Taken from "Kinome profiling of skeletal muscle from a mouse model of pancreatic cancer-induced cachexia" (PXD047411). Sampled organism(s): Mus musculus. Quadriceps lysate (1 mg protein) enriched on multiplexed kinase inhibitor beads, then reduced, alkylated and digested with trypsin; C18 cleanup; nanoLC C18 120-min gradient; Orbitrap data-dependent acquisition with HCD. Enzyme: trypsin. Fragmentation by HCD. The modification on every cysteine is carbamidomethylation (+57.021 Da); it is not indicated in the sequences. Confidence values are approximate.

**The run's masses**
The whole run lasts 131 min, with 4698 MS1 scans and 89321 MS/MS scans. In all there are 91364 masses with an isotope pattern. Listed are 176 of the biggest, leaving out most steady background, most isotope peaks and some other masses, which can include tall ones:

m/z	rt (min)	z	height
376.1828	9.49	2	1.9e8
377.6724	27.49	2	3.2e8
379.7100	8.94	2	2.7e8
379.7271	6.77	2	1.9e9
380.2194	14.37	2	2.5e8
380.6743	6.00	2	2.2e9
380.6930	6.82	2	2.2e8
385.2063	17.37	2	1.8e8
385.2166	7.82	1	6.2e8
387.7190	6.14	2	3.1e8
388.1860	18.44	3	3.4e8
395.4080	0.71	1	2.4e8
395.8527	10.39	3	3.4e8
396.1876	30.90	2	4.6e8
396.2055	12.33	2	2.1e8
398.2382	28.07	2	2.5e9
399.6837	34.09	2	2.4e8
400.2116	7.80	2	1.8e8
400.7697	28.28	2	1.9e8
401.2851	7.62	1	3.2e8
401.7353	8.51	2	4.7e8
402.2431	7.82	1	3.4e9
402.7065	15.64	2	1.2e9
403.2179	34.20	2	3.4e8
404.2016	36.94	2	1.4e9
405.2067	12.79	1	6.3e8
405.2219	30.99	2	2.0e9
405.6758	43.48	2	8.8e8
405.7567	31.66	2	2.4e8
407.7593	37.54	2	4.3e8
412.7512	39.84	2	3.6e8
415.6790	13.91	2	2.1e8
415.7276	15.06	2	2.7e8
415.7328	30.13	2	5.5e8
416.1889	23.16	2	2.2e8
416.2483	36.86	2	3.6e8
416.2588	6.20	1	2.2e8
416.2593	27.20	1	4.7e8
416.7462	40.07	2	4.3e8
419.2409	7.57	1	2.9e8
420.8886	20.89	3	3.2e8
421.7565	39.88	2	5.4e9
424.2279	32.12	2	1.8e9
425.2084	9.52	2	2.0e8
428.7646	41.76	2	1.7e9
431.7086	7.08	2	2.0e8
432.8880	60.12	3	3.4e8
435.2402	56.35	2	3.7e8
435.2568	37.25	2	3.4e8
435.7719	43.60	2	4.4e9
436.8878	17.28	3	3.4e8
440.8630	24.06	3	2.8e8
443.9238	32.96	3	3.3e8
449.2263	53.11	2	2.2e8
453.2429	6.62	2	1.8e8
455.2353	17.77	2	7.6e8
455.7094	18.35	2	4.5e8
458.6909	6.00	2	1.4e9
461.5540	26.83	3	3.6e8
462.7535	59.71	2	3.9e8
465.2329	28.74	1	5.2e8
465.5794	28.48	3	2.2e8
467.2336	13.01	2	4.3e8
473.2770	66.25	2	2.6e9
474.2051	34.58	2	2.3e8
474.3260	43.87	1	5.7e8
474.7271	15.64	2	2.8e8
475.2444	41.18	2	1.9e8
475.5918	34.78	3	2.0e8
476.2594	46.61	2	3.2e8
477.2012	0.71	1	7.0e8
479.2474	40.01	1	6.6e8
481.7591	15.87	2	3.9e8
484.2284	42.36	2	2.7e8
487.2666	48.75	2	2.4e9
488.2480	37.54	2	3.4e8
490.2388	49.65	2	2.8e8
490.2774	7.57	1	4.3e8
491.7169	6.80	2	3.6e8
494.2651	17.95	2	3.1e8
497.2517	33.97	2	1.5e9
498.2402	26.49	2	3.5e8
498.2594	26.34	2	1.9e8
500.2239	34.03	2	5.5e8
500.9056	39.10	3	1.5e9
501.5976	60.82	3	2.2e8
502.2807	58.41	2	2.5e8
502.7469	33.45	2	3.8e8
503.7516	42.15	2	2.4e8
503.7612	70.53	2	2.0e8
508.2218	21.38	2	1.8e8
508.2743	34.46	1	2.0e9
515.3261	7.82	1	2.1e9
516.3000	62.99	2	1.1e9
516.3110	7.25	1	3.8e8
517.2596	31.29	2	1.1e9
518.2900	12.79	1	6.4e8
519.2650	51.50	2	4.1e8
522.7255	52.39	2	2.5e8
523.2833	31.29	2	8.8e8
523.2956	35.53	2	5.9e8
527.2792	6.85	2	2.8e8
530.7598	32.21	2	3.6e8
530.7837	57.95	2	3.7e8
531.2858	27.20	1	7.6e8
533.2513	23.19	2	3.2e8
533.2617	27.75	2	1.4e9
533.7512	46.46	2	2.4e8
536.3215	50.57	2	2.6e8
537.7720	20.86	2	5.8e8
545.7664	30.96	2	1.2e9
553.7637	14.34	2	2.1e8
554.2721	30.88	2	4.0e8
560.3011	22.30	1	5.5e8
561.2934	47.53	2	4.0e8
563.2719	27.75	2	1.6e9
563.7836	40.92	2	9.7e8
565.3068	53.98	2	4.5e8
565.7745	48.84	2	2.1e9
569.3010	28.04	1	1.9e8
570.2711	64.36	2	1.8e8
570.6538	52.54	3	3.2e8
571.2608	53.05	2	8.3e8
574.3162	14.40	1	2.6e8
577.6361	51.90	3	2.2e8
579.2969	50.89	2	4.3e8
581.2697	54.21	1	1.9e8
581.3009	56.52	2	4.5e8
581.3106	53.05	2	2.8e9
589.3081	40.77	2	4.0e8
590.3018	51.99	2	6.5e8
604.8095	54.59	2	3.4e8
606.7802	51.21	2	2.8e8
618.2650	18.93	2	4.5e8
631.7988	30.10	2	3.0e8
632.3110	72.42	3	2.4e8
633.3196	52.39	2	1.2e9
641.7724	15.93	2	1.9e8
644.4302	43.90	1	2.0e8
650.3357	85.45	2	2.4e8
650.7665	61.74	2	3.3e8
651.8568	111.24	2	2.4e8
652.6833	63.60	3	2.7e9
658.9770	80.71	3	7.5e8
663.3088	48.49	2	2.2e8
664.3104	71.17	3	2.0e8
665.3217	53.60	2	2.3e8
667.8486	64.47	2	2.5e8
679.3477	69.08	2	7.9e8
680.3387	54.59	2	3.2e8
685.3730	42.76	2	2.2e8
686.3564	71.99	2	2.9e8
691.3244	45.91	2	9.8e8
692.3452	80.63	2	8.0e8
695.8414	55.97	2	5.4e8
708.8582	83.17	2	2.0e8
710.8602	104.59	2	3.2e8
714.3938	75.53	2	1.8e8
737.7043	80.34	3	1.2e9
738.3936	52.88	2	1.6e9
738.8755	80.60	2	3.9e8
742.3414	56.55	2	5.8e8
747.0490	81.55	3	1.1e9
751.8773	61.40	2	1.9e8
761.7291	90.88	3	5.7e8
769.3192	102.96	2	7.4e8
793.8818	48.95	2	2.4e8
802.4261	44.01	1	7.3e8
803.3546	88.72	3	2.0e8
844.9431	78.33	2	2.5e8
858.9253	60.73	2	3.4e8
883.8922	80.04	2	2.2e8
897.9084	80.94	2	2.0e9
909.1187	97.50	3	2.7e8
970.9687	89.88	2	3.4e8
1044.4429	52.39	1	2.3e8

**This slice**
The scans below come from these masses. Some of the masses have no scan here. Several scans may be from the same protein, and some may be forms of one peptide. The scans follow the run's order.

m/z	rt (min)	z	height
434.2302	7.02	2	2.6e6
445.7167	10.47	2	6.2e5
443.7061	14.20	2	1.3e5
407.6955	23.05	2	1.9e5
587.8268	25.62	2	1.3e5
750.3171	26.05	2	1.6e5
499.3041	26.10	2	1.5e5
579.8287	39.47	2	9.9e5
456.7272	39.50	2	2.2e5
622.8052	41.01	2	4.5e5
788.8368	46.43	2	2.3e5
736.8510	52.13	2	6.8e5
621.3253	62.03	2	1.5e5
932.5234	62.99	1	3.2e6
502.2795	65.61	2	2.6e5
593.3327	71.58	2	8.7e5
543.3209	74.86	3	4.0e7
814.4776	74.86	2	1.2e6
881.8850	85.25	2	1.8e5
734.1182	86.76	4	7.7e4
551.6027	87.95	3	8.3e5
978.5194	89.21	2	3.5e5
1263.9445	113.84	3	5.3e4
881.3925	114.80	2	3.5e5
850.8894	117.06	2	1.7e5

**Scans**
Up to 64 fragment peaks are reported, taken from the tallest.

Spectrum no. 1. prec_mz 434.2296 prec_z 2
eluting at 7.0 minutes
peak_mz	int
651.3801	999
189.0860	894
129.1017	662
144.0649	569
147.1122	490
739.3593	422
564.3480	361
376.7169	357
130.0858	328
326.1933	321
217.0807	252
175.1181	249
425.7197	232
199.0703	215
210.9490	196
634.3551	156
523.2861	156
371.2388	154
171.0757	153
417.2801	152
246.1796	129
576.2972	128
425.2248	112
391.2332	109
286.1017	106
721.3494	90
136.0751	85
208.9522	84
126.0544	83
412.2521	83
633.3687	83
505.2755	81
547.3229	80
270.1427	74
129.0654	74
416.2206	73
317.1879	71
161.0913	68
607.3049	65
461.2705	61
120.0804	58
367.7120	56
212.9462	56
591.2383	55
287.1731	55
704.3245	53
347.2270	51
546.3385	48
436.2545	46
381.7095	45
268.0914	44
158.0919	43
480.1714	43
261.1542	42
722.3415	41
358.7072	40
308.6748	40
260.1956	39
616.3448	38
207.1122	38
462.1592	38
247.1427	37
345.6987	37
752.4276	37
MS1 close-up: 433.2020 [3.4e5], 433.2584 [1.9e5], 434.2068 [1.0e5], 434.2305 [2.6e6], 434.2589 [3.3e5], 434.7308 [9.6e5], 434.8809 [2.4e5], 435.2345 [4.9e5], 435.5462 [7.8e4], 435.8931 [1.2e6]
Peak annotations: y1 +K (147.1122); y2 +L (260.1956); y3 +S (347.2270); y4 +N (461.2705); y5 +D (576.2972); y6 +Y (739.3593); b6 (721.3494); y1-H2O (129.1017); y1-NH3 (130.0858); b5-NH3 (591.2383); b6-NH3 (704.3245); precursor-H2O^2+ (425.2248); precursor-NH3^2+ (425.7197); internal YDNS (480.1714); Y immonium (136.0751)
Peptide call: KYDNSLK
Conf.: confident
Also possible: n/a
From: Glyceraldehyde-3-phosphate dehydrogenase (Gapdh, P16858)

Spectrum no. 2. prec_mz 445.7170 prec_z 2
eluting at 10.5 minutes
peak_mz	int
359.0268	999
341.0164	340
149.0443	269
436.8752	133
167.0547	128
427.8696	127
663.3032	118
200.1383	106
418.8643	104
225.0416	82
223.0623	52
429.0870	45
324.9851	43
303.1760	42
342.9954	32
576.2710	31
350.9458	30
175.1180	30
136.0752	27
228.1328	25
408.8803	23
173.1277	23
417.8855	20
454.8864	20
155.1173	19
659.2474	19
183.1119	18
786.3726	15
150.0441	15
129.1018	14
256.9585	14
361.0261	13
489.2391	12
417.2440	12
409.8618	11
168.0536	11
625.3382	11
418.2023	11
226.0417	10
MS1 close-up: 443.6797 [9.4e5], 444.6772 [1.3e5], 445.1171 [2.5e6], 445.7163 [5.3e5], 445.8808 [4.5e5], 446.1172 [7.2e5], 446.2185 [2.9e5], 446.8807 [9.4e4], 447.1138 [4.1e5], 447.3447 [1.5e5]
Peak annotations: y1 +R (175.1180); y3 +AG (303.1760); y4 +D (418.2023); y5 +A (489.2391); y6 +S (576.2710); y7 +S (663.3032); b2 +NL (228.1328); a2 (200.1383)
Peptide call: NLSSADAGR
Conf.: probable
Also possible: n/a
From: Plakophilin-1 (Pkp1, P97350)

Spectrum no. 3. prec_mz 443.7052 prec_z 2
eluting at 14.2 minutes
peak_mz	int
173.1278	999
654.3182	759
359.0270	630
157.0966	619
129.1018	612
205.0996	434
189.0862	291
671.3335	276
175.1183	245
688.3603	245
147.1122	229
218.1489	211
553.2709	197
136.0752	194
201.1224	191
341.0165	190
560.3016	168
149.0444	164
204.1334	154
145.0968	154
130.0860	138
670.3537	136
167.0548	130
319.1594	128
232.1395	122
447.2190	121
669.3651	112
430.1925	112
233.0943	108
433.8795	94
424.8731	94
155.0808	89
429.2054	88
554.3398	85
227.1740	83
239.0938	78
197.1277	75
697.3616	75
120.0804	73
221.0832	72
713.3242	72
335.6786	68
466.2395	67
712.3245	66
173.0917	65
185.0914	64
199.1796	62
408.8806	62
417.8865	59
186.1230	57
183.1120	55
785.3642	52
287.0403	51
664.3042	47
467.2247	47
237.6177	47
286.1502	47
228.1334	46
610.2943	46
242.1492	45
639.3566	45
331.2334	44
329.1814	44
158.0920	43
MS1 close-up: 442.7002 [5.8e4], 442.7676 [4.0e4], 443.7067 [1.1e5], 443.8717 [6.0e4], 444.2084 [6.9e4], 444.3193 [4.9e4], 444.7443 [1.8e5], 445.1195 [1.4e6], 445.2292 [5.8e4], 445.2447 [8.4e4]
Peak annotations: y1 +R (175.1183); y3 +YQ (466.2395); y4 +S (553.2709); y5 +T (654.3182); y6 +M (785.3642); b2 +TM (233.0943); y1-NH3 (158.0920); y2-NH3 (286.1502); a2 (205.0996); Y immonium (136.0752)
Peptide call: TMTSYQR
Conf.: confident
Also possible: n/a
From: Synaptopodin-2 (Synpo2, Q91YE8)

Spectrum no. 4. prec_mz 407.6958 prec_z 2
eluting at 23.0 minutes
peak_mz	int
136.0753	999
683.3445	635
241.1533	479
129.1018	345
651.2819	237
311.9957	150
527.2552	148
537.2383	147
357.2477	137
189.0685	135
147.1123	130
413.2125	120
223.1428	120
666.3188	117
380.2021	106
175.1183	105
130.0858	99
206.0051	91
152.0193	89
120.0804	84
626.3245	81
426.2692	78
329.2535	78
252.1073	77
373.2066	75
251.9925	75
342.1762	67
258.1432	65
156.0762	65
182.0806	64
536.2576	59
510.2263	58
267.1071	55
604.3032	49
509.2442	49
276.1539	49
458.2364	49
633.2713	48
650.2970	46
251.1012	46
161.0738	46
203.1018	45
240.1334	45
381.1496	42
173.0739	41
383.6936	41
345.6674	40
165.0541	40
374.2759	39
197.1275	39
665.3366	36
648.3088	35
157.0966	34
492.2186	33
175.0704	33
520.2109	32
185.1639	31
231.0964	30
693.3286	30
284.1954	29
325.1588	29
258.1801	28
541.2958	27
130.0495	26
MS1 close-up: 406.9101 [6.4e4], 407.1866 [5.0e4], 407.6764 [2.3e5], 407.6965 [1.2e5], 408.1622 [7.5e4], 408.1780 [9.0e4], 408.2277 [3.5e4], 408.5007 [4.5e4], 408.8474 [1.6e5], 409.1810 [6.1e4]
Peak annotations: y1 +K (147.1123); y2 +E (276.1539); y3 +H (413.2125); y4 +N (527.2552); y5 +V (626.3245); y6 +G (683.3445); y6^2+ (342.1762); b2 +MG (189.0685); y1-H2O (129.1018); y1-NH3 (130.0858); y2-H2O (258.1432); y4-H2O (509.2442); y4-NH3 (510.2263); y6-H2O (665.3366); y6-NH3 (666.3188); a2 (161.0738); internal NHE (381.1496)
Peptide call: MGVNHEK
Conf.: confident
Also possible: n/a
From: Glyceraldehyde-3-phosphate dehydrogenase (Gapdh, P16858)

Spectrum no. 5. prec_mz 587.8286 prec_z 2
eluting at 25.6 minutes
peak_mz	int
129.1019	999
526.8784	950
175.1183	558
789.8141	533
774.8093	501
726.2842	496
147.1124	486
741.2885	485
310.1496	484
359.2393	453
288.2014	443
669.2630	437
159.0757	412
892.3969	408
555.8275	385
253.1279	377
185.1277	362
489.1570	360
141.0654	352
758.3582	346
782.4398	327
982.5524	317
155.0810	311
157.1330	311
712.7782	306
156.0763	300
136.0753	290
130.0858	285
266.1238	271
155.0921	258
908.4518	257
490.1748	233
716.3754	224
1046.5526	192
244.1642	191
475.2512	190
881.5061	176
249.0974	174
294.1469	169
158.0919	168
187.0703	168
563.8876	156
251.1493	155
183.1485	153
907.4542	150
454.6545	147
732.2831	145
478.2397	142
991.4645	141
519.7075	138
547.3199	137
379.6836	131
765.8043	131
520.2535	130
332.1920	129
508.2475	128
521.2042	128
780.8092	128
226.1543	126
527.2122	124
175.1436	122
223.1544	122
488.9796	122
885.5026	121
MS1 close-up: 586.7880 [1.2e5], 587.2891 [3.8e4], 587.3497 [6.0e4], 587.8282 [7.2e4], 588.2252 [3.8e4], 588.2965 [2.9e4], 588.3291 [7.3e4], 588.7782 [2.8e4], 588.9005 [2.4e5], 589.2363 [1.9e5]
Peak annotations: y1 +K (147.1124); y2 +M[+15.9949] (294.1469); y4 +DV (508.2475); y8^2+ (475.2512); y9 +P (1046.5526); b2 +KP (226.1543); b7 (782.4398); b8 +V (881.5061); y1-H2O (129.1019); y1-NH3 (130.0858); y8-CH4SO (885.5026); y9-CH4SO (982.5524); precursor-CH4SO^2+ (555.8275)
Peptide call: KPLNTLDVM[+15.9949]K
Conf.: probable
Also possible: n/a
From: Synaptopodin-2 (Synpo2, Q91YE8)

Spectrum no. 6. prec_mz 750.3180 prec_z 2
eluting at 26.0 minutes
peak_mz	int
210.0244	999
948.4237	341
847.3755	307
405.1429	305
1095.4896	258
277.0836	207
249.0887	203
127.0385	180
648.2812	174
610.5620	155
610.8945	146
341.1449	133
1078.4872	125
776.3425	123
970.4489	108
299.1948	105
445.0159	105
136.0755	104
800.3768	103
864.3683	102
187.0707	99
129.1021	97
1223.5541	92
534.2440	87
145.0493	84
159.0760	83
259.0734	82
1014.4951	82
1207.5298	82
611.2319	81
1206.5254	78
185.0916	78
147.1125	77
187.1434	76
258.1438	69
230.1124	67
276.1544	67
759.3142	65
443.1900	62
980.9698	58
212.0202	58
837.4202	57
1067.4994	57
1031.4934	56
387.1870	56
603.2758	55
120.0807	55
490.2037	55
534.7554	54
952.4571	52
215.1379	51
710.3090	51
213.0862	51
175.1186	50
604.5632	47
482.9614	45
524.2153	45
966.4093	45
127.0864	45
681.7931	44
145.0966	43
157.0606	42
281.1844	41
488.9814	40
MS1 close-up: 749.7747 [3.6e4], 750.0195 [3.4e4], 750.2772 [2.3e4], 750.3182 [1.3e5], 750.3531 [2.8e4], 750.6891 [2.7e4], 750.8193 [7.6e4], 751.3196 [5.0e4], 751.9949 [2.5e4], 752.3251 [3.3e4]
Peak annotations: y1 +K (147.1125); y2 +E (276.1544); y4 +EE (534.2440); y5 +N (648.2812); y6 +Q (776.3425); y7 +A (847.3755); y8 +T (948.4237); y9 +F (1095.4896); y10 +Q (1223.5541); b2 +M[+15.9949]E (277.0836); b3 +Q (405.1429); y1-H2O (129.1021); y2-H2O (258.1438); y3-H2O (387.1870); y6-NH3 (759.3142); y10-NH3 (1206.5254); y10-H2O^2+ (603.2758); b2-CH4SO (213.0862); b2-H2O (259.0734); b3-CH4SO (341.1449); a2 (249.0887); internal AQNE (443.1900); F immonium (120.0807); y10-NH3 iso1 (1207.5298)
Peptide call: M[+15.9949]EQFTAQNEEEK
Conf.: confident
Also possible: n/a
From: Synaptopodin-2 (Synpo2, Q91YE8)

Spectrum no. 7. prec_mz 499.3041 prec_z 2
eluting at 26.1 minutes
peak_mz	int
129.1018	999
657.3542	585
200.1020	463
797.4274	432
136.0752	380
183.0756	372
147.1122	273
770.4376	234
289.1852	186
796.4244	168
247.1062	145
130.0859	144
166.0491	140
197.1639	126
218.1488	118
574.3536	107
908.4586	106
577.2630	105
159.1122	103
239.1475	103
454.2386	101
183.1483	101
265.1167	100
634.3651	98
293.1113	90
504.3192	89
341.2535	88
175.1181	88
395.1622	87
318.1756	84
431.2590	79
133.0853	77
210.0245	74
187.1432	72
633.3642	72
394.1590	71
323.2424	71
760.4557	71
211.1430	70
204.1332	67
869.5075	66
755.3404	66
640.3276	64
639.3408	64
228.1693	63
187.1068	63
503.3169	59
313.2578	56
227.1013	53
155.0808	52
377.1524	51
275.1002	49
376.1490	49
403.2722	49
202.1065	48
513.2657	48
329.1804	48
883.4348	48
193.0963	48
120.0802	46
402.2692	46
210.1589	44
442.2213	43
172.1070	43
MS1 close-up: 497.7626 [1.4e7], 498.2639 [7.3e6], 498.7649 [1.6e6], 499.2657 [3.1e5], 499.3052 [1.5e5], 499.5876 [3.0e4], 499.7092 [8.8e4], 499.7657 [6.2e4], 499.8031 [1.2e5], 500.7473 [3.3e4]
Peak annotations: y1 +K (147.1122); y2 +G (204.1332); y3 +N (318.1756); y4 +L (431.2590); y6 +PE (657.3542); y6^2+ (329.1804); y7 +I (770.4376); y8 +V (869.5075); b2 +KV (228.1693); b3 +I (341.2535); y1-H2O (129.1018); y1-NH3 (130.0859); y2-NH3 (187.1068); y6-H2O (639.3408); y6-NH3 (640.3276); b2-H2O (210.1589); b2-NH3 (211.1430); b3-H2O (323.2424); a3 (313.2578)
Peptide call: KVIPELNGK
Conf.: confident
Also possible: n/a
From: Glyceraldehyde-3-phosphate dehydrogenase (Gapdh, P16858)

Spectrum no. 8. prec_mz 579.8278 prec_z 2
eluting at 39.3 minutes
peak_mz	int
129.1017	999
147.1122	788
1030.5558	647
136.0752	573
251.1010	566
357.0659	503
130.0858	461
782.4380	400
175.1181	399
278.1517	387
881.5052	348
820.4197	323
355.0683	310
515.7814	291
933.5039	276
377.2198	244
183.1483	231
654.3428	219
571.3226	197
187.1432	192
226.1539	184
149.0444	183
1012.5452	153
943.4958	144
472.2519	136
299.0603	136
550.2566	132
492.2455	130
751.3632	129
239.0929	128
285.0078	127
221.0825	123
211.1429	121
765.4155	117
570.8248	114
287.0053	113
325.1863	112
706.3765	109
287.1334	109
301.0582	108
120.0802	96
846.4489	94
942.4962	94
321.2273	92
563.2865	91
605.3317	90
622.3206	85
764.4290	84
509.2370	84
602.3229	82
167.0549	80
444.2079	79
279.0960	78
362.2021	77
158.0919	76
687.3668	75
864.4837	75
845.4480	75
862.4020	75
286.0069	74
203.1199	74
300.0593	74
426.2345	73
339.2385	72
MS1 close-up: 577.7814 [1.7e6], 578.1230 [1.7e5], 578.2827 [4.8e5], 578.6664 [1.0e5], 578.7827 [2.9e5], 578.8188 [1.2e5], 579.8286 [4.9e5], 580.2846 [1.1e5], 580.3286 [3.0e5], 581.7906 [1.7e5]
Compared with scan 5, the neutral mass is about 16.00 Da lighter. Shared peaks include that scan's b2, b7, b8 and y1. Shifted by that mass: that scan's y2 to 278.1517, y4 to 492.2455, y9 to 1030.5558.
Peak annotations: y1 +K (147.1122); y2 +M (278.1517); y3 +V (377.2198); y4 +D (492.2455); y5 +L (605.3317); y6 +T (706.3765); y7 +N (820.4197); y8 +L (933.5039); y9 +P (1030.5558); y9^2+ (515.7814); b2 +KP (226.1539); b3 +L (339.2385); b7 (782.4380); b8 +V (881.5052); b9 +M (1012.5452); y1-H2O (129.1017); y1-NH3 (130.0858); b3-H2O (321.2273); b7-H2O (764.4290); b7-NH3 (765.4155); b8-NH3 (864.4837); precursor-H2O^2+ (570.8248); internal PL-CO (183.1483); internal PL (211.1429); internal PLN (325.1863); internal PLNT (426.2345); internal NTLD (444.2079); internal PLNTLD (654.3428)
Peptide call: KPLNTLDVMK
Conf.: confident
Also possible: n/a
From: Synaptopodin-2 (Synpo2, Q91YE8)

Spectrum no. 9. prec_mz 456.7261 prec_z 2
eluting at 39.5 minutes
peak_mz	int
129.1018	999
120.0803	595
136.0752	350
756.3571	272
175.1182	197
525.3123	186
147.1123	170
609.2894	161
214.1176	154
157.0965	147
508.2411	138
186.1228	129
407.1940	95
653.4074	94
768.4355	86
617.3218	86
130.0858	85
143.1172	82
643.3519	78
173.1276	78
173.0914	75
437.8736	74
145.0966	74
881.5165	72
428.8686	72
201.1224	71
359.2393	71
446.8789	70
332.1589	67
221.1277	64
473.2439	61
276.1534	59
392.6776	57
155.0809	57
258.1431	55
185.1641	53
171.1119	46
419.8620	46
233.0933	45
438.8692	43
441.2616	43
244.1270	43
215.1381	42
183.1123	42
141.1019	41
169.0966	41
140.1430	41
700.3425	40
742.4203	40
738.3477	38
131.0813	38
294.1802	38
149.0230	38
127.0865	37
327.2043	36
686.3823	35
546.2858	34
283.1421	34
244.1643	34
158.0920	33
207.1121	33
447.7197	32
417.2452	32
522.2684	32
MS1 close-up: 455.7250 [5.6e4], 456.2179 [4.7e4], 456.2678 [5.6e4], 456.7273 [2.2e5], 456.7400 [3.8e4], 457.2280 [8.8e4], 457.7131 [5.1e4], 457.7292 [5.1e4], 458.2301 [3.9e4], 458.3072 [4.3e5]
Peak annotations: y1 +K (147.1123); y2 +E (276.1534); y3 +M (407.1940); y4 +T (508.2411); y5 +T (609.2894); y6 +F (756.3571); b2 +GV (157.0965); y1-NH3 (130.0858); y2-H2O (258.1431); y6-H2O (738.3477); a2 (129.1018); precursor-H2O^2+ (447.7197); internal TM (233.0933); F immonium (120.0803)
Peptide call: GVFTTMEK
Conf.: confident
Also possible: n/a
From: Glyceraldehyde-3-phosphate dehydrogenase (Gapdh, P16858)

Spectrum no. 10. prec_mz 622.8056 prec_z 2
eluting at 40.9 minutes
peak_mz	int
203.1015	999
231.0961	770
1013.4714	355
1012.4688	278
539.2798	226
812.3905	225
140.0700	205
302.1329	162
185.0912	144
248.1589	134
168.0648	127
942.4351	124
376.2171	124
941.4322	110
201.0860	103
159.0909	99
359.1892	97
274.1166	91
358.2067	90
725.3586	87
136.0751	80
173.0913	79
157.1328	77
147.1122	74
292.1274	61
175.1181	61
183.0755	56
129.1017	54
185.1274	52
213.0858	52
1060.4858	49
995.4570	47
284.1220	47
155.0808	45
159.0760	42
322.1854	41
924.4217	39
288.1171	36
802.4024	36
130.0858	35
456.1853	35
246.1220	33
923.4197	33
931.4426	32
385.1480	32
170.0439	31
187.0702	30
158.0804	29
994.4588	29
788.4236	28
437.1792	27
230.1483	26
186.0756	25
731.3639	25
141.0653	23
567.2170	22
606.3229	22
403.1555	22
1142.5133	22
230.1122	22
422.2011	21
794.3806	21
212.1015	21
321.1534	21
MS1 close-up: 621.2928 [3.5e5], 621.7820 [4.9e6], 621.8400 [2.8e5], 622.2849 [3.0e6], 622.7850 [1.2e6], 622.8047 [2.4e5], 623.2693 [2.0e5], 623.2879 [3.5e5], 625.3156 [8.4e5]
Peak annotations: y1 +R (175.1181); y6 (731.3639); y7 +A (802.4024); y8 +E (931.4426); y9 +E (1060.4858); b2 +AL (185.1274); b9-NH3 (924.4217); a2 (157.1328)
Peptide call: ALEEANAELER
Conf.: probable
Also possible: n/a
Looks chimeric with: TEAESWYQTK [z=2] - y1 (147.1122); b2 (231.0961); y2 (248.1589); b3 (302.1329); y3 (376.2171); y4 (539.2798); y5 (725.3586); y6 (812.3905); y7 (941.4322); y8 (1012.4688)

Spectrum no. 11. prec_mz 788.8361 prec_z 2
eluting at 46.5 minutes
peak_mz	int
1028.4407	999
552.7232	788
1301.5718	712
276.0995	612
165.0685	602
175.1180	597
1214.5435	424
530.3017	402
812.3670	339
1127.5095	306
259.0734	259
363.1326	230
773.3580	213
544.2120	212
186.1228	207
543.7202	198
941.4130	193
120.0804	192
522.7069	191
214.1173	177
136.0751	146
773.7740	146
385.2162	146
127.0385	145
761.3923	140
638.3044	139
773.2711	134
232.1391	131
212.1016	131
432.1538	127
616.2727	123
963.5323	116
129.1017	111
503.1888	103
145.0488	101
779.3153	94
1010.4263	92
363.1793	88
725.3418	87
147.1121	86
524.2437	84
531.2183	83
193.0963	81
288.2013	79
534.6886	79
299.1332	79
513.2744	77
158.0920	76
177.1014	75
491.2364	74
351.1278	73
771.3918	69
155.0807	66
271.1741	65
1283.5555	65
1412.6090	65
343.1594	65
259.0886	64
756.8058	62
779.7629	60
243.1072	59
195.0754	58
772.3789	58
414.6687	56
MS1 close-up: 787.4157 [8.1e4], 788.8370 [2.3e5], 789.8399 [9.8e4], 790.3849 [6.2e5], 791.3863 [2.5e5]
Peak annotations: y1 +R (175.1180); y2 +G (232.1391); y3 +M (363.1793); y4 +Q (491.2364); y5 +F (638.3044); y6 +S (725.3418); y7 +S (812.3670); y8 +E (941.4130); y9 +S (1028.4407); y10 +V (1127.5095); y11 +S (1214.5435); y12 +S (1301.5718); b2 +M[+15.9949]Q (276.0995); b3 +S (363.1326); y1-NH3 (158.0920); y9-H2O (1010.4263); y12-H2O (1283.5555); y13-NH3 (1412.6090); b2-CH4SO (212.1016); b2-NH3 (259.0734); b3-CH4SO (299.1332); b4-H2O (432.1538); b5-H2O (531.2183); F immonium (120.0804)
Peptide call: M[+15.9949]QSSVSESSFQMGR
Conf.: confident
Also possible: n/a
From: Synaptopodin-2 (Synpo2, Q91YE8)

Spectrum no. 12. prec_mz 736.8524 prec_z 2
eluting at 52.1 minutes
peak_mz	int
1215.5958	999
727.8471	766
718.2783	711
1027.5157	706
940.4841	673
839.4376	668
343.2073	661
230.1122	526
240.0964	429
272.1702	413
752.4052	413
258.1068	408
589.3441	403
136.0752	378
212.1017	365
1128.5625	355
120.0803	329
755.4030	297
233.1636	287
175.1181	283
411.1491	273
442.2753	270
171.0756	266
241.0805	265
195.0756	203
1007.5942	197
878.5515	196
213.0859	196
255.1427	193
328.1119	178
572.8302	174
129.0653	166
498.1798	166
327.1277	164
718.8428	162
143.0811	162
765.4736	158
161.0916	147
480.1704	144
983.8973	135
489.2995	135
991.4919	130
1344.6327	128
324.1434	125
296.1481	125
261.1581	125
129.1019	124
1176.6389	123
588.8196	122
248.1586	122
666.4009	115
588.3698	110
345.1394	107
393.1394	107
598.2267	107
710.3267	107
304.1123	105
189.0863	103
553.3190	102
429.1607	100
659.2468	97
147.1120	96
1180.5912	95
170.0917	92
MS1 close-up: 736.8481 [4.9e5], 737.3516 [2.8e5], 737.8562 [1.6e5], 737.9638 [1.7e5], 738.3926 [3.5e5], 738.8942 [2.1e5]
Peak annotations: y1 +R (175.1181); y2 +P (272.1702); y3 +A (343.2073); y4 +V (442.2753); y5 +F (589.3441); y6 +Y (752.4052); y7 +S (839.4376); y8 +T (940.4841); y9 +S (1027.5157); y10 +T (1128.5625); y11 +S (1215.5958); y12 +E (1344.6327); b2 +QE (258.1068); b3 +S (345.1394); y2-NH3 (255.1427); b2-H2O (240.0964); b2-NH3 (241.0805); b3-H2O (327.1277); b3-NH3 (328.1119); b4-NH3 (429.1607); a2 (230.1122); precursor-H2O^2+ (727.8471); internal ST-CO (161.0916); internal ST-H2O (171.0756); internal ST (189.0863); F immonium (120.0803); Y immonium (136.0752)
Peptide call: QESTSTSYFVAPR
Conf.: confident
Also possible: n/a
From: Synaptopodin-2 (Synpo2, Q91YE8)

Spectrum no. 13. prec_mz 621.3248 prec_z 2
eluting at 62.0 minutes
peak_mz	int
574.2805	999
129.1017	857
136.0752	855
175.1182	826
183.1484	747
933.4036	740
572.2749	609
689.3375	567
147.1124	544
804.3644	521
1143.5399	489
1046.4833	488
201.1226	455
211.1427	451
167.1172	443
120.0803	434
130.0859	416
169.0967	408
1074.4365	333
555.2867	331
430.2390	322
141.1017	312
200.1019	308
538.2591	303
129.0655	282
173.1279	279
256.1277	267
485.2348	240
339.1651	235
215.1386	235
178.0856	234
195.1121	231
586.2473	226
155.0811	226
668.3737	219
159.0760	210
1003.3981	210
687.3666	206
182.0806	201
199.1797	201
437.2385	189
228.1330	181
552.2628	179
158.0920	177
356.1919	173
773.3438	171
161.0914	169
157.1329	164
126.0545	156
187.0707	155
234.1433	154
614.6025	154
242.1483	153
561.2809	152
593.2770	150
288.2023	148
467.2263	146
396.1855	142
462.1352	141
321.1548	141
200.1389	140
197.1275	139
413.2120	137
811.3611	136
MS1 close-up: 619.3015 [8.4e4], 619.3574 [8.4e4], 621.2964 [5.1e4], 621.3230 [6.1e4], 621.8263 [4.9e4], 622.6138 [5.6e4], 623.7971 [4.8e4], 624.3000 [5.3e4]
Peak annotations: y2 +AA (161.0914); y7 (574.2805); y8 +I (687.3666); b2 +GA (129.0655); b3 +A (200.1019); b6 +QNI (555.2867); b7 +I (668.3737); b6-NH3 (538.2591)
Peptide call: GAAQNIIPASTGAA
Conf.: likely
Also possible: n/a
From: Glyceraldehyde-3-phosphate dehydrogenase (Gapdh, P16858), if the peptide is right

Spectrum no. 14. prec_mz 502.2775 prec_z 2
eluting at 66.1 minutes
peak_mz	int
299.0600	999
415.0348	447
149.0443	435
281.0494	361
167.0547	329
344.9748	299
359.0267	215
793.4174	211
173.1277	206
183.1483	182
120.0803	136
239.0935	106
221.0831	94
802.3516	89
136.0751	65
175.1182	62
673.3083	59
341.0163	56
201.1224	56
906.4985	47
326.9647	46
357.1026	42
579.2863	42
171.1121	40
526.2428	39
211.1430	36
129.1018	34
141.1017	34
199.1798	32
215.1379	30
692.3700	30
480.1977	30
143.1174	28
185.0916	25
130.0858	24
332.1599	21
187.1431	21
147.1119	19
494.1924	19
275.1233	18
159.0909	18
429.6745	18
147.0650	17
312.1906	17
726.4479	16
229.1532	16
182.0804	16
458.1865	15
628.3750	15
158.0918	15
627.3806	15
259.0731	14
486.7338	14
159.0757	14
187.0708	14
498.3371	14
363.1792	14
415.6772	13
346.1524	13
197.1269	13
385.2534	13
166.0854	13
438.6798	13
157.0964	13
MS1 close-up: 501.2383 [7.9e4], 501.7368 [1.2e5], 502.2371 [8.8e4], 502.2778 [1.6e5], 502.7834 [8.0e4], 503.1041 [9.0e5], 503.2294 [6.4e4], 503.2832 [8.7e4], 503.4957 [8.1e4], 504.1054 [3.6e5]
Peak annotations: y1 +R (175.1182); y4 +FQE (579.2863); y5 +I (692.3700); y6 +T (793.4174); y7 +I (906.4985); b2 +PI (211.1430); b3 +T (312.1906); y1-NH3 (158.0918); a2 (183.1483); F immonium (120.0803)
Peptide call: PITIFQER
Conf.: likely
Also possible: n/a
From: Glyceraldehyde-3-phosphate dehydrogenase (Gapdh, P16858), if the peptide is right

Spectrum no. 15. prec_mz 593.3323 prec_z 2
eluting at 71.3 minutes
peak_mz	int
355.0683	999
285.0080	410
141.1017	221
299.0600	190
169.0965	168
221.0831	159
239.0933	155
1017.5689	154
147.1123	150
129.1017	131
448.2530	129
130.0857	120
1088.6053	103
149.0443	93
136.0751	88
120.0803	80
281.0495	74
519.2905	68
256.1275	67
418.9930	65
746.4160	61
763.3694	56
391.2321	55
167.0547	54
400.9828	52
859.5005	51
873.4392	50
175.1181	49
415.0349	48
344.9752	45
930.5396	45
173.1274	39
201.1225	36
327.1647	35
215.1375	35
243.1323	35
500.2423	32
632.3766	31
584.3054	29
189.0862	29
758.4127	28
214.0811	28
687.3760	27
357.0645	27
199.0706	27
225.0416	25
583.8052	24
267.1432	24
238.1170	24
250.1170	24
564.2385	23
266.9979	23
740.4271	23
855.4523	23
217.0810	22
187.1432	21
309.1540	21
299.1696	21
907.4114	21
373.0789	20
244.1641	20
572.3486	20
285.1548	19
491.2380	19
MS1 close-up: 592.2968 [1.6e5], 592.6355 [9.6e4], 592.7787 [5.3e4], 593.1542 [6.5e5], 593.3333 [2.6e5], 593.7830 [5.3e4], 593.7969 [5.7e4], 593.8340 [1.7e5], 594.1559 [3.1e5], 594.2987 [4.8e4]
Peak annotations: y1 +K (147.1123); y3 +PF (391.2321); y4 +G (448.2530); y5 +A (519.2905); y6 +L (632.3766); y7 +N (746.4160); y8 +L (859.5005); y9 +A (930.5396); y10 +S (1017.5689); y11 +A (1088.6053); b2 +PA (169.0965); b3 +S (256.1275); b4 +A (327.1647); y1-H2O (129.1017); y1-NH3 (130.0857); b3-H2O (238.1170); b4-H2O (309.1540); a2 (141.1017); a4 (299.1696); F immonium (120.0803)
Peptide call: PASALNLAGPFK
Conf.: confident
Also possible: n/a
From: Synaptopodin-2 (Synpo2, Q91YE8)

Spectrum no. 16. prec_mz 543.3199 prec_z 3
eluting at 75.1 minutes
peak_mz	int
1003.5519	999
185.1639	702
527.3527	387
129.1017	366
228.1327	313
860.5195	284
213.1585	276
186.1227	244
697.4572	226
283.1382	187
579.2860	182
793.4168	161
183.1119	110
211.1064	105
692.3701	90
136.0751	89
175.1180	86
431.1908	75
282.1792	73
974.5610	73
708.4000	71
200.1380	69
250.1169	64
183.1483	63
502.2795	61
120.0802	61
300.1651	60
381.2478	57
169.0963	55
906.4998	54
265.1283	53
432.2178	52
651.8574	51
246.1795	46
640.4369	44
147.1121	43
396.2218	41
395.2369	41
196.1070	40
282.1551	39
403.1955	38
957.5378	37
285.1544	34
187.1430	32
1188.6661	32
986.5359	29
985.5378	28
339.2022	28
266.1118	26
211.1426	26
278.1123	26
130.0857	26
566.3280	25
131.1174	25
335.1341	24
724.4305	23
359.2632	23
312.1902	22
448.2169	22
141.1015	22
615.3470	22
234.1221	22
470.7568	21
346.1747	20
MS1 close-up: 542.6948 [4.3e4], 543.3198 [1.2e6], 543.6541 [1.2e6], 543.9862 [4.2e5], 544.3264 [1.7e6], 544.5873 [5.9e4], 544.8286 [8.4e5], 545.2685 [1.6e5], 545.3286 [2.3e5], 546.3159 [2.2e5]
Peak annotations: y1 +R (175.1180); y3 +QE (432.2178); y4 +F (579.2860); y5 +I (692.3701); y6 +T (793.4168); y7 +I (906.4998); y8 +P (1003.5519); y8^2+ (502.2795); y9^2+ +K (566.3280); y10 +G (1188.6661); y11^2+ +N (651.8574); y12^2+ +I (708.4000); b2 +LV (213.1585); y8-H2O (985.5378); a2 (185.1639); internal PI-CO (183.1483); internal GK (186.1227); internal IN-CO (200.1380); internal PI (211.1426); internal IN (228.1327); internal ING (285.1544); internal NGK (300.1651); internal PIT (312.1902); F immonium (120.0802); y8-H2O iso1 (986.5359)
Peptide call: LVINGKPITIFQER
Conf.: confident
Also possible: n/a
From: Glyceraldehyde-3-phosphate dehydrogenase (Gapdh, P16858)

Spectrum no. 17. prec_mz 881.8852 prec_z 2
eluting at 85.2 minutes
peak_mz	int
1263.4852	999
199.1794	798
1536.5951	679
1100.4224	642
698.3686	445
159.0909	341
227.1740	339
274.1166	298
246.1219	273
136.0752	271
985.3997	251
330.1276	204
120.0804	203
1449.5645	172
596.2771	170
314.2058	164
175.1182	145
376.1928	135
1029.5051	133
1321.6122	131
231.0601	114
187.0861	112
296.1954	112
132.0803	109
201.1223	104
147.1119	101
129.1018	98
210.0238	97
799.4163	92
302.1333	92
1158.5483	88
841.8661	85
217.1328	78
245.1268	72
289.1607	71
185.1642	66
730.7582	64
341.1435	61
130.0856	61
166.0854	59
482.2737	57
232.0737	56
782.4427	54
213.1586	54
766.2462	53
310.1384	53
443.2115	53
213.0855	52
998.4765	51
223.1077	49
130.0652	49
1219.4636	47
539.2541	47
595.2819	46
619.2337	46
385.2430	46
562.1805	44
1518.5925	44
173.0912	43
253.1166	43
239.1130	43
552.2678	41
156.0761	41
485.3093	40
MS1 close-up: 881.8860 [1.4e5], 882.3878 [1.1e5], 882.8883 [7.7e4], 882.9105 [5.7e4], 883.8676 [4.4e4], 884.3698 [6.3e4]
Peak annotations: y1 +R (175.1182); y2 +N (289.1607); y3 +S (376.1928); y4 +Y (539.2541); y5 +G (596.2771); y8 +N[-17.0265]EY (985.3997); y9 +D (1100.4224); y10 +Y (1263.4852); y11 +W (1449.5645); y12 +S (1536.5951); b2 +LI (227.1740); b3 +S (314.2058); y12-H2O (1518.5925); b3-H2O (296.1954); b4-H2O (482.2737); a2 (199.1794); internal IS (201.1223); internal SW-CO (246.1219); internal SW (274.1166); Y immonium (136.0752); W immonium (159.0909)
Peptide call: LISWYDN[-17.0265]EYGYSNR
Conf.: likely
Also possible: n/a
From: Glyceraldehyde-3-phosphate dehydrogenase (Gapdh, P16858), if the peptide is right

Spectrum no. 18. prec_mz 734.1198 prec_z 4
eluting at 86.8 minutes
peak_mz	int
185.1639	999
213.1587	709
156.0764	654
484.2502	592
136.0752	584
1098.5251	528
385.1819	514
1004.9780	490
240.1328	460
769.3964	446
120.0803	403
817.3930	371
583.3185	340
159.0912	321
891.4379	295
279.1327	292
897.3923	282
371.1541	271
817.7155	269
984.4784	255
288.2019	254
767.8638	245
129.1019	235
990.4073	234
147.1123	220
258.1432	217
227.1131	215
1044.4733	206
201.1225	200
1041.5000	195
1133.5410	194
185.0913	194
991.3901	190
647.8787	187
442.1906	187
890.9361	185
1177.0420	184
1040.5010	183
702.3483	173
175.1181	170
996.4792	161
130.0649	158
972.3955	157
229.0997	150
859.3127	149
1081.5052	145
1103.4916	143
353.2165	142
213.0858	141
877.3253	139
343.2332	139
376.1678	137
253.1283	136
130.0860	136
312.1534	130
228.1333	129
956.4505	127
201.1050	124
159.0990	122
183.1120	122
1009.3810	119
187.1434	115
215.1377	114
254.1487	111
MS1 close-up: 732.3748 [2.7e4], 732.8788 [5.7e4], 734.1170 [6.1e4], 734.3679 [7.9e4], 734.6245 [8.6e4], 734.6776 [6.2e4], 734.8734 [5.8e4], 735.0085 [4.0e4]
Peak annotations: y1 +K (147.1123); y9 (1133.5410); y12^2+ +GVN (702.3483); y13^2+ +M (767.8638); y14^2+ +V (817.3930); y15^2+ +F (890.9361); y16^2+ +M (956.4505); y17^2+ +P (1004.9780); y18^2+ +A (1040.5010); y21^2+ +SAD (1177.0420); b2 +VI (213.1587); y1-H2O (129.1019); y1-NH3 (130.0860); y17-NH3^2+ (996.4792); a2 (185.1639); internal PSAD (371.1541); internal PMF (376.1678); internal PSADA (442.1906); F immonium (120.0803); Y immonium (136.0752); y15^2+ iso1 (891.4379)
Peptide call: VIISAPSADAPMFVMGVNHEKYDNSLK
Conf.: probable
Also possible: n/a
From: Glyceraldehyde-3-phosphate dehydrogenase (Gapdh, P16858)

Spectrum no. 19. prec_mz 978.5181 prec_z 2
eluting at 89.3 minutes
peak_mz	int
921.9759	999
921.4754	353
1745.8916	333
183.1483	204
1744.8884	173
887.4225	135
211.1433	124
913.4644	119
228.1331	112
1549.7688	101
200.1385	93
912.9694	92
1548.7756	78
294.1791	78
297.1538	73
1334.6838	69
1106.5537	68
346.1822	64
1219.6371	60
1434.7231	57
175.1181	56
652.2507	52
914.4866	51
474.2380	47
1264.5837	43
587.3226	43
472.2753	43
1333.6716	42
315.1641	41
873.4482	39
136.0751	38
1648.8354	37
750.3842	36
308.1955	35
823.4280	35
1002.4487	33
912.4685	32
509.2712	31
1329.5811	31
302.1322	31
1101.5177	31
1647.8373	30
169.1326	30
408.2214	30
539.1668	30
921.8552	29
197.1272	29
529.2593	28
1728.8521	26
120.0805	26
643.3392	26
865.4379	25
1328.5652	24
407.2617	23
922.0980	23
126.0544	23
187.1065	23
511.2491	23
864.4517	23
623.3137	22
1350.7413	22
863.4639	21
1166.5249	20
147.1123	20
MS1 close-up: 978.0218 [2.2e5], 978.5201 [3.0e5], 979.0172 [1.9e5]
Peak annotations: y1 +R (175.1181); y3 +GN (346.1822); y4 +Q (474.2380); y5 +L (587.3226); y6 +Y (750.3842); y7 +L (863.4639); y9 +EN (1106.5537); y10 +L (1219.6371); y11 +N (1333.6716); y12 +T (1434.7231); y13 +N (1548.7756); y14 +V (1647.8373); y15 +P (1744.8884); y16^2+ +P (921.4754); b2 +IP (211.1433); b3 +P (308.1955); b4 +V (407.2617); y16-H2O^2+ (912.4685); y16-NH3^2+ (912.9694); a2 (183.1483); internal PPV (294.1791); internal VNT-H2O (297.1538); internal VNT (315.1641); internal PPVN (408.2214); internal PPVNT (509.2712); internal PPVNTN (623.3137); Y immonium (136.0751); y16-NH3^2+ iso1 (913.4644); y16^2+ iso1 (921.9759); y11 iso1 (1334.6838); y13 iso1 (1549.7688); y14 iso1 (1648.8354); y15 iso1 (1745.8916)
Peptide call: IPPVNTNLENLYLQGNR at M+1
Conf.: probable
Also possible: n/a
From: Fibromodulin (Fmod, P50608)

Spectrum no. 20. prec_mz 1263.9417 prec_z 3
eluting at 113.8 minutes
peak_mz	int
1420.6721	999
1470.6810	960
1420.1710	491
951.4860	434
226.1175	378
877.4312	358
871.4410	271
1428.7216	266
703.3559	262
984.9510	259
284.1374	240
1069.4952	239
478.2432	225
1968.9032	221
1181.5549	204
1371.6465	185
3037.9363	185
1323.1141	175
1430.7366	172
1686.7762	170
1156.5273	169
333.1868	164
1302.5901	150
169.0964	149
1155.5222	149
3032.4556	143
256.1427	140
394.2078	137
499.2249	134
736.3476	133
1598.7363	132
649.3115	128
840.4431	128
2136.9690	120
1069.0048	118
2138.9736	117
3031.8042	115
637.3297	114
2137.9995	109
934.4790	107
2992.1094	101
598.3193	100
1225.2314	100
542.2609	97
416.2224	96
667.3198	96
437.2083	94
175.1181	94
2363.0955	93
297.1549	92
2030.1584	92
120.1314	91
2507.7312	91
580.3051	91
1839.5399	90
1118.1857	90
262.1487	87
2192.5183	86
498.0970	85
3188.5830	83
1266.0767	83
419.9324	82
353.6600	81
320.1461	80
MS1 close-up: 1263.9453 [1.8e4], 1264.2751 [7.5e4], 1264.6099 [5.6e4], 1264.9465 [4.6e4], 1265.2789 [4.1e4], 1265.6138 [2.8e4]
Peak annotations: y1 +R (175.1181); y2 +S (262.1487); y3 +A (333.1868); y8 (877.4312); y10 +YD (1155.5222); y11 +F (1302.5901); y13 +PA (1470.6810); y14 +Q (1598.7363); y17 +PWS (1968.9032); y17^2+ (984.9510); y19^2+ +PA (1069.0048); y21^2+ +PQ (1181.5549); y23^2+ +PW (1323.1141); y24^2+ +P (1371.6465); y25^2+ +P (1420.1710); b7 (598.3193); b11 (951.4860); b15 (1428.7216); y22-NH3^2+ (1266.0767); b3-H2O (226.1175); b7-H2O (580.3051); b8-H2O (637.3297); internal PA (169.0964); internal PW-CO (256.1427); internal PW (284.1374); internal PAQ (297.1549); internal PAQP (394.2078); internal PPPW (478.2432); internal PWSQ (499.2249); internal PAPWSQ (667.3198); internal PPPWPQ (703.3559); y10 iso1 (1156.5273); y25^2+ iso1 (1420.6721)
Peptide call: GVSSPVAGPAQPPPWPQPAPWSQPAFYDSSEQIASR
Conf.: probable
Also possible: n/a
From: Synaptopodin-2 (Synpo2, Q91YE8)

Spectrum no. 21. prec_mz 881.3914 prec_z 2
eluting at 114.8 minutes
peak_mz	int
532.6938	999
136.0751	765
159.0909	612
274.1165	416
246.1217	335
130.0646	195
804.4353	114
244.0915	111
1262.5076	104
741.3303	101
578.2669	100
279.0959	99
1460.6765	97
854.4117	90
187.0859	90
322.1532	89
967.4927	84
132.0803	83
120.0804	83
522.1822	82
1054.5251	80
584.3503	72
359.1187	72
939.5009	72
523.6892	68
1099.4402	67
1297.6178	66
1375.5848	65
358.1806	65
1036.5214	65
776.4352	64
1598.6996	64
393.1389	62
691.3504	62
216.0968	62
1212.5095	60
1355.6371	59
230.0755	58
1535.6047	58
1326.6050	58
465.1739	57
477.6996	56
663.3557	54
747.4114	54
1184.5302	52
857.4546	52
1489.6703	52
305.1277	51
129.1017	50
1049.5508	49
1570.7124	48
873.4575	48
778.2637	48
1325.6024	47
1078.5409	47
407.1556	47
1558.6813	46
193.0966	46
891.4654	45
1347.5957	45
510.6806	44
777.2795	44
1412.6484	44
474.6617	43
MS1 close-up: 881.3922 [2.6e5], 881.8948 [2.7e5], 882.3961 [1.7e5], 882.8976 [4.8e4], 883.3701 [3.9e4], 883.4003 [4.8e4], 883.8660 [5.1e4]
Peak annotations: y3 +S[-18.0106]NR (358.1806); y5 +GY (578.2669); y6 +Y (741.3303); y9 +DNE (1099.4402); y10 +Y (1262.5076); y12 +SW (1535.6047); b5 (663.3557); b9 (1184.5302); internal DNE (359.1187); internal YDN (393.1389); internal NEY (407.1556); internal WYD (465.1739); internal YDNE (522.1822); Y immonium (136.0751); W immonium (159.0909)
Peptide call: LISWYDNEYGYS[-18.0106]NR
Conf.: unlikely
Also possible: n/a
From: Glyceraldehyde-3-phosphate dehydrogenase (Gapdh, P16858), if the peptide is right

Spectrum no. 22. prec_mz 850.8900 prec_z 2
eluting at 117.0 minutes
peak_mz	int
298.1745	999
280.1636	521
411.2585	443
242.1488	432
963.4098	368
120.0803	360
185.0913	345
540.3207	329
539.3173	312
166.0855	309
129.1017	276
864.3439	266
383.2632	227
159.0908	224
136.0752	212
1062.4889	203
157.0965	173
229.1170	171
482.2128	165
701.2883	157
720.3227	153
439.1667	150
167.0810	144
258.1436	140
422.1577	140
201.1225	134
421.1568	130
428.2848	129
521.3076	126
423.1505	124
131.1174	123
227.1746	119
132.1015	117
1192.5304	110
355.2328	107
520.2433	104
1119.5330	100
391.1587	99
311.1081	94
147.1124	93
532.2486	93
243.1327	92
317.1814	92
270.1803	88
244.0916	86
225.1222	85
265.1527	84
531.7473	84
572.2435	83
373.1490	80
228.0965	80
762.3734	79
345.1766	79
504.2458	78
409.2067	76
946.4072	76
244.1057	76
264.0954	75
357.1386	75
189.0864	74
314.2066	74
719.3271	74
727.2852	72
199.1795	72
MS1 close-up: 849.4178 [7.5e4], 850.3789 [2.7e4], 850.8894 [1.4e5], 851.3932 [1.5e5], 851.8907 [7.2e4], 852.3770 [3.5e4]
Peak annotations: y1 +F (166.0855); y2 +V (265.1527); b2 +WG (244.1057); b3 +E (373.1490); b6 +AGA (572.2435); b7 +E (701.2883); b8 +Y (864.3439); b9 +V (963.4098); b10 +V (1062.4889); internal TGV (258.1436); internal STGV (345.1766); F immonium (120.0803); Y immonium (136.0752); W immonium (159.0908)
Peptide call: WGEAGAEYVVESTGVF
Conf.: confident
Also possible: n/a
From: Glyceraldehyde-3-phosphate dehydrogenase (Gapdh, P16858)

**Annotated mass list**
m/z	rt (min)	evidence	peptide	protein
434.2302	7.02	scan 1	KYDNSLK	Gapdh
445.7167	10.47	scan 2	NLSSADAGR	Pkp1
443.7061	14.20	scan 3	TMTSYQR	Synpo2
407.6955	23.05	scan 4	MGVNHEK	Gapdh
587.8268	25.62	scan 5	KPLNTLDVM[+15.9949]K	Synpo2
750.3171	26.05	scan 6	M[+15.9949]EQFTAQNEEEK	Synpo2
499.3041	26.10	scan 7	KVIPELNGK	Gapdh
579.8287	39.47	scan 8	KPLNTLDVMK	Synpo2
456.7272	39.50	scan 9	GVFTTMEK	Gapdh
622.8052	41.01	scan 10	ALEEANAELER	-
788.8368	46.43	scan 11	M[+15.9949]QSSVSESSFQMGR	Synpo2
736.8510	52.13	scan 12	QESTSTSYFVAPR	Synpo2
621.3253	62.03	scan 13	GAAQNIIPASTGAA (uncertain)	Gapdh, if the peptide is right
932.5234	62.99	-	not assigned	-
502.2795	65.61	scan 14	PITIFQER (uncertain)	Gapdh, if the peptide is right
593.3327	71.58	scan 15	PASALNLAGPFK	Synpo2
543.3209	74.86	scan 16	LVINGKPITIFQER	Gapdh
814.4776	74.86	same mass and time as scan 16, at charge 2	LVINGKPITIFQER	Gapdh
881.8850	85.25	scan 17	LISWYDN[-17.0265]EYGYSNR (uncertain)	Gapdh, if the peptide is right
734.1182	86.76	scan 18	VIISAPSADAPMFVMGVNHEKYDNSLK	Gapdh
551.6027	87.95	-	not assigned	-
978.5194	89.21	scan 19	IPPVNTNLENLYLQGNR at M+1	Fmod
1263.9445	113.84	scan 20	GVSSPVAGPAQPPPWPQPAPWSQPAFYDSSEQIASR	Synpo2
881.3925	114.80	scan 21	LISWYDNEYGYS[-18.0106]NR (only a guess)	Gapdh, if the peptide is right
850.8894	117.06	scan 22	WGEAGAEYVVESTGVF	Gapdh

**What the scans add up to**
- Scans 1, 4, 7, 9, 16, 18 and 22: 7 peptides of Glyceraldehyde-3-phosphate dehydrogenase (Gapdh, P16858). These scans cover residues 65-78, 85-105, 117-143 and 217-225 of its 333 residues. Scans 13, 14, 17 and 21 may belong here too.
- Scans 3, 5, 6, 8, 11, 12, 15 and 20: 7 peptides of Synaptopodin-2 (Synpo2, Q91YE8). These scans cover residues 495-506, 525-531, 538-551, 627-662, 811-822, 950-959 and 1053-1065 of its 1087 residues.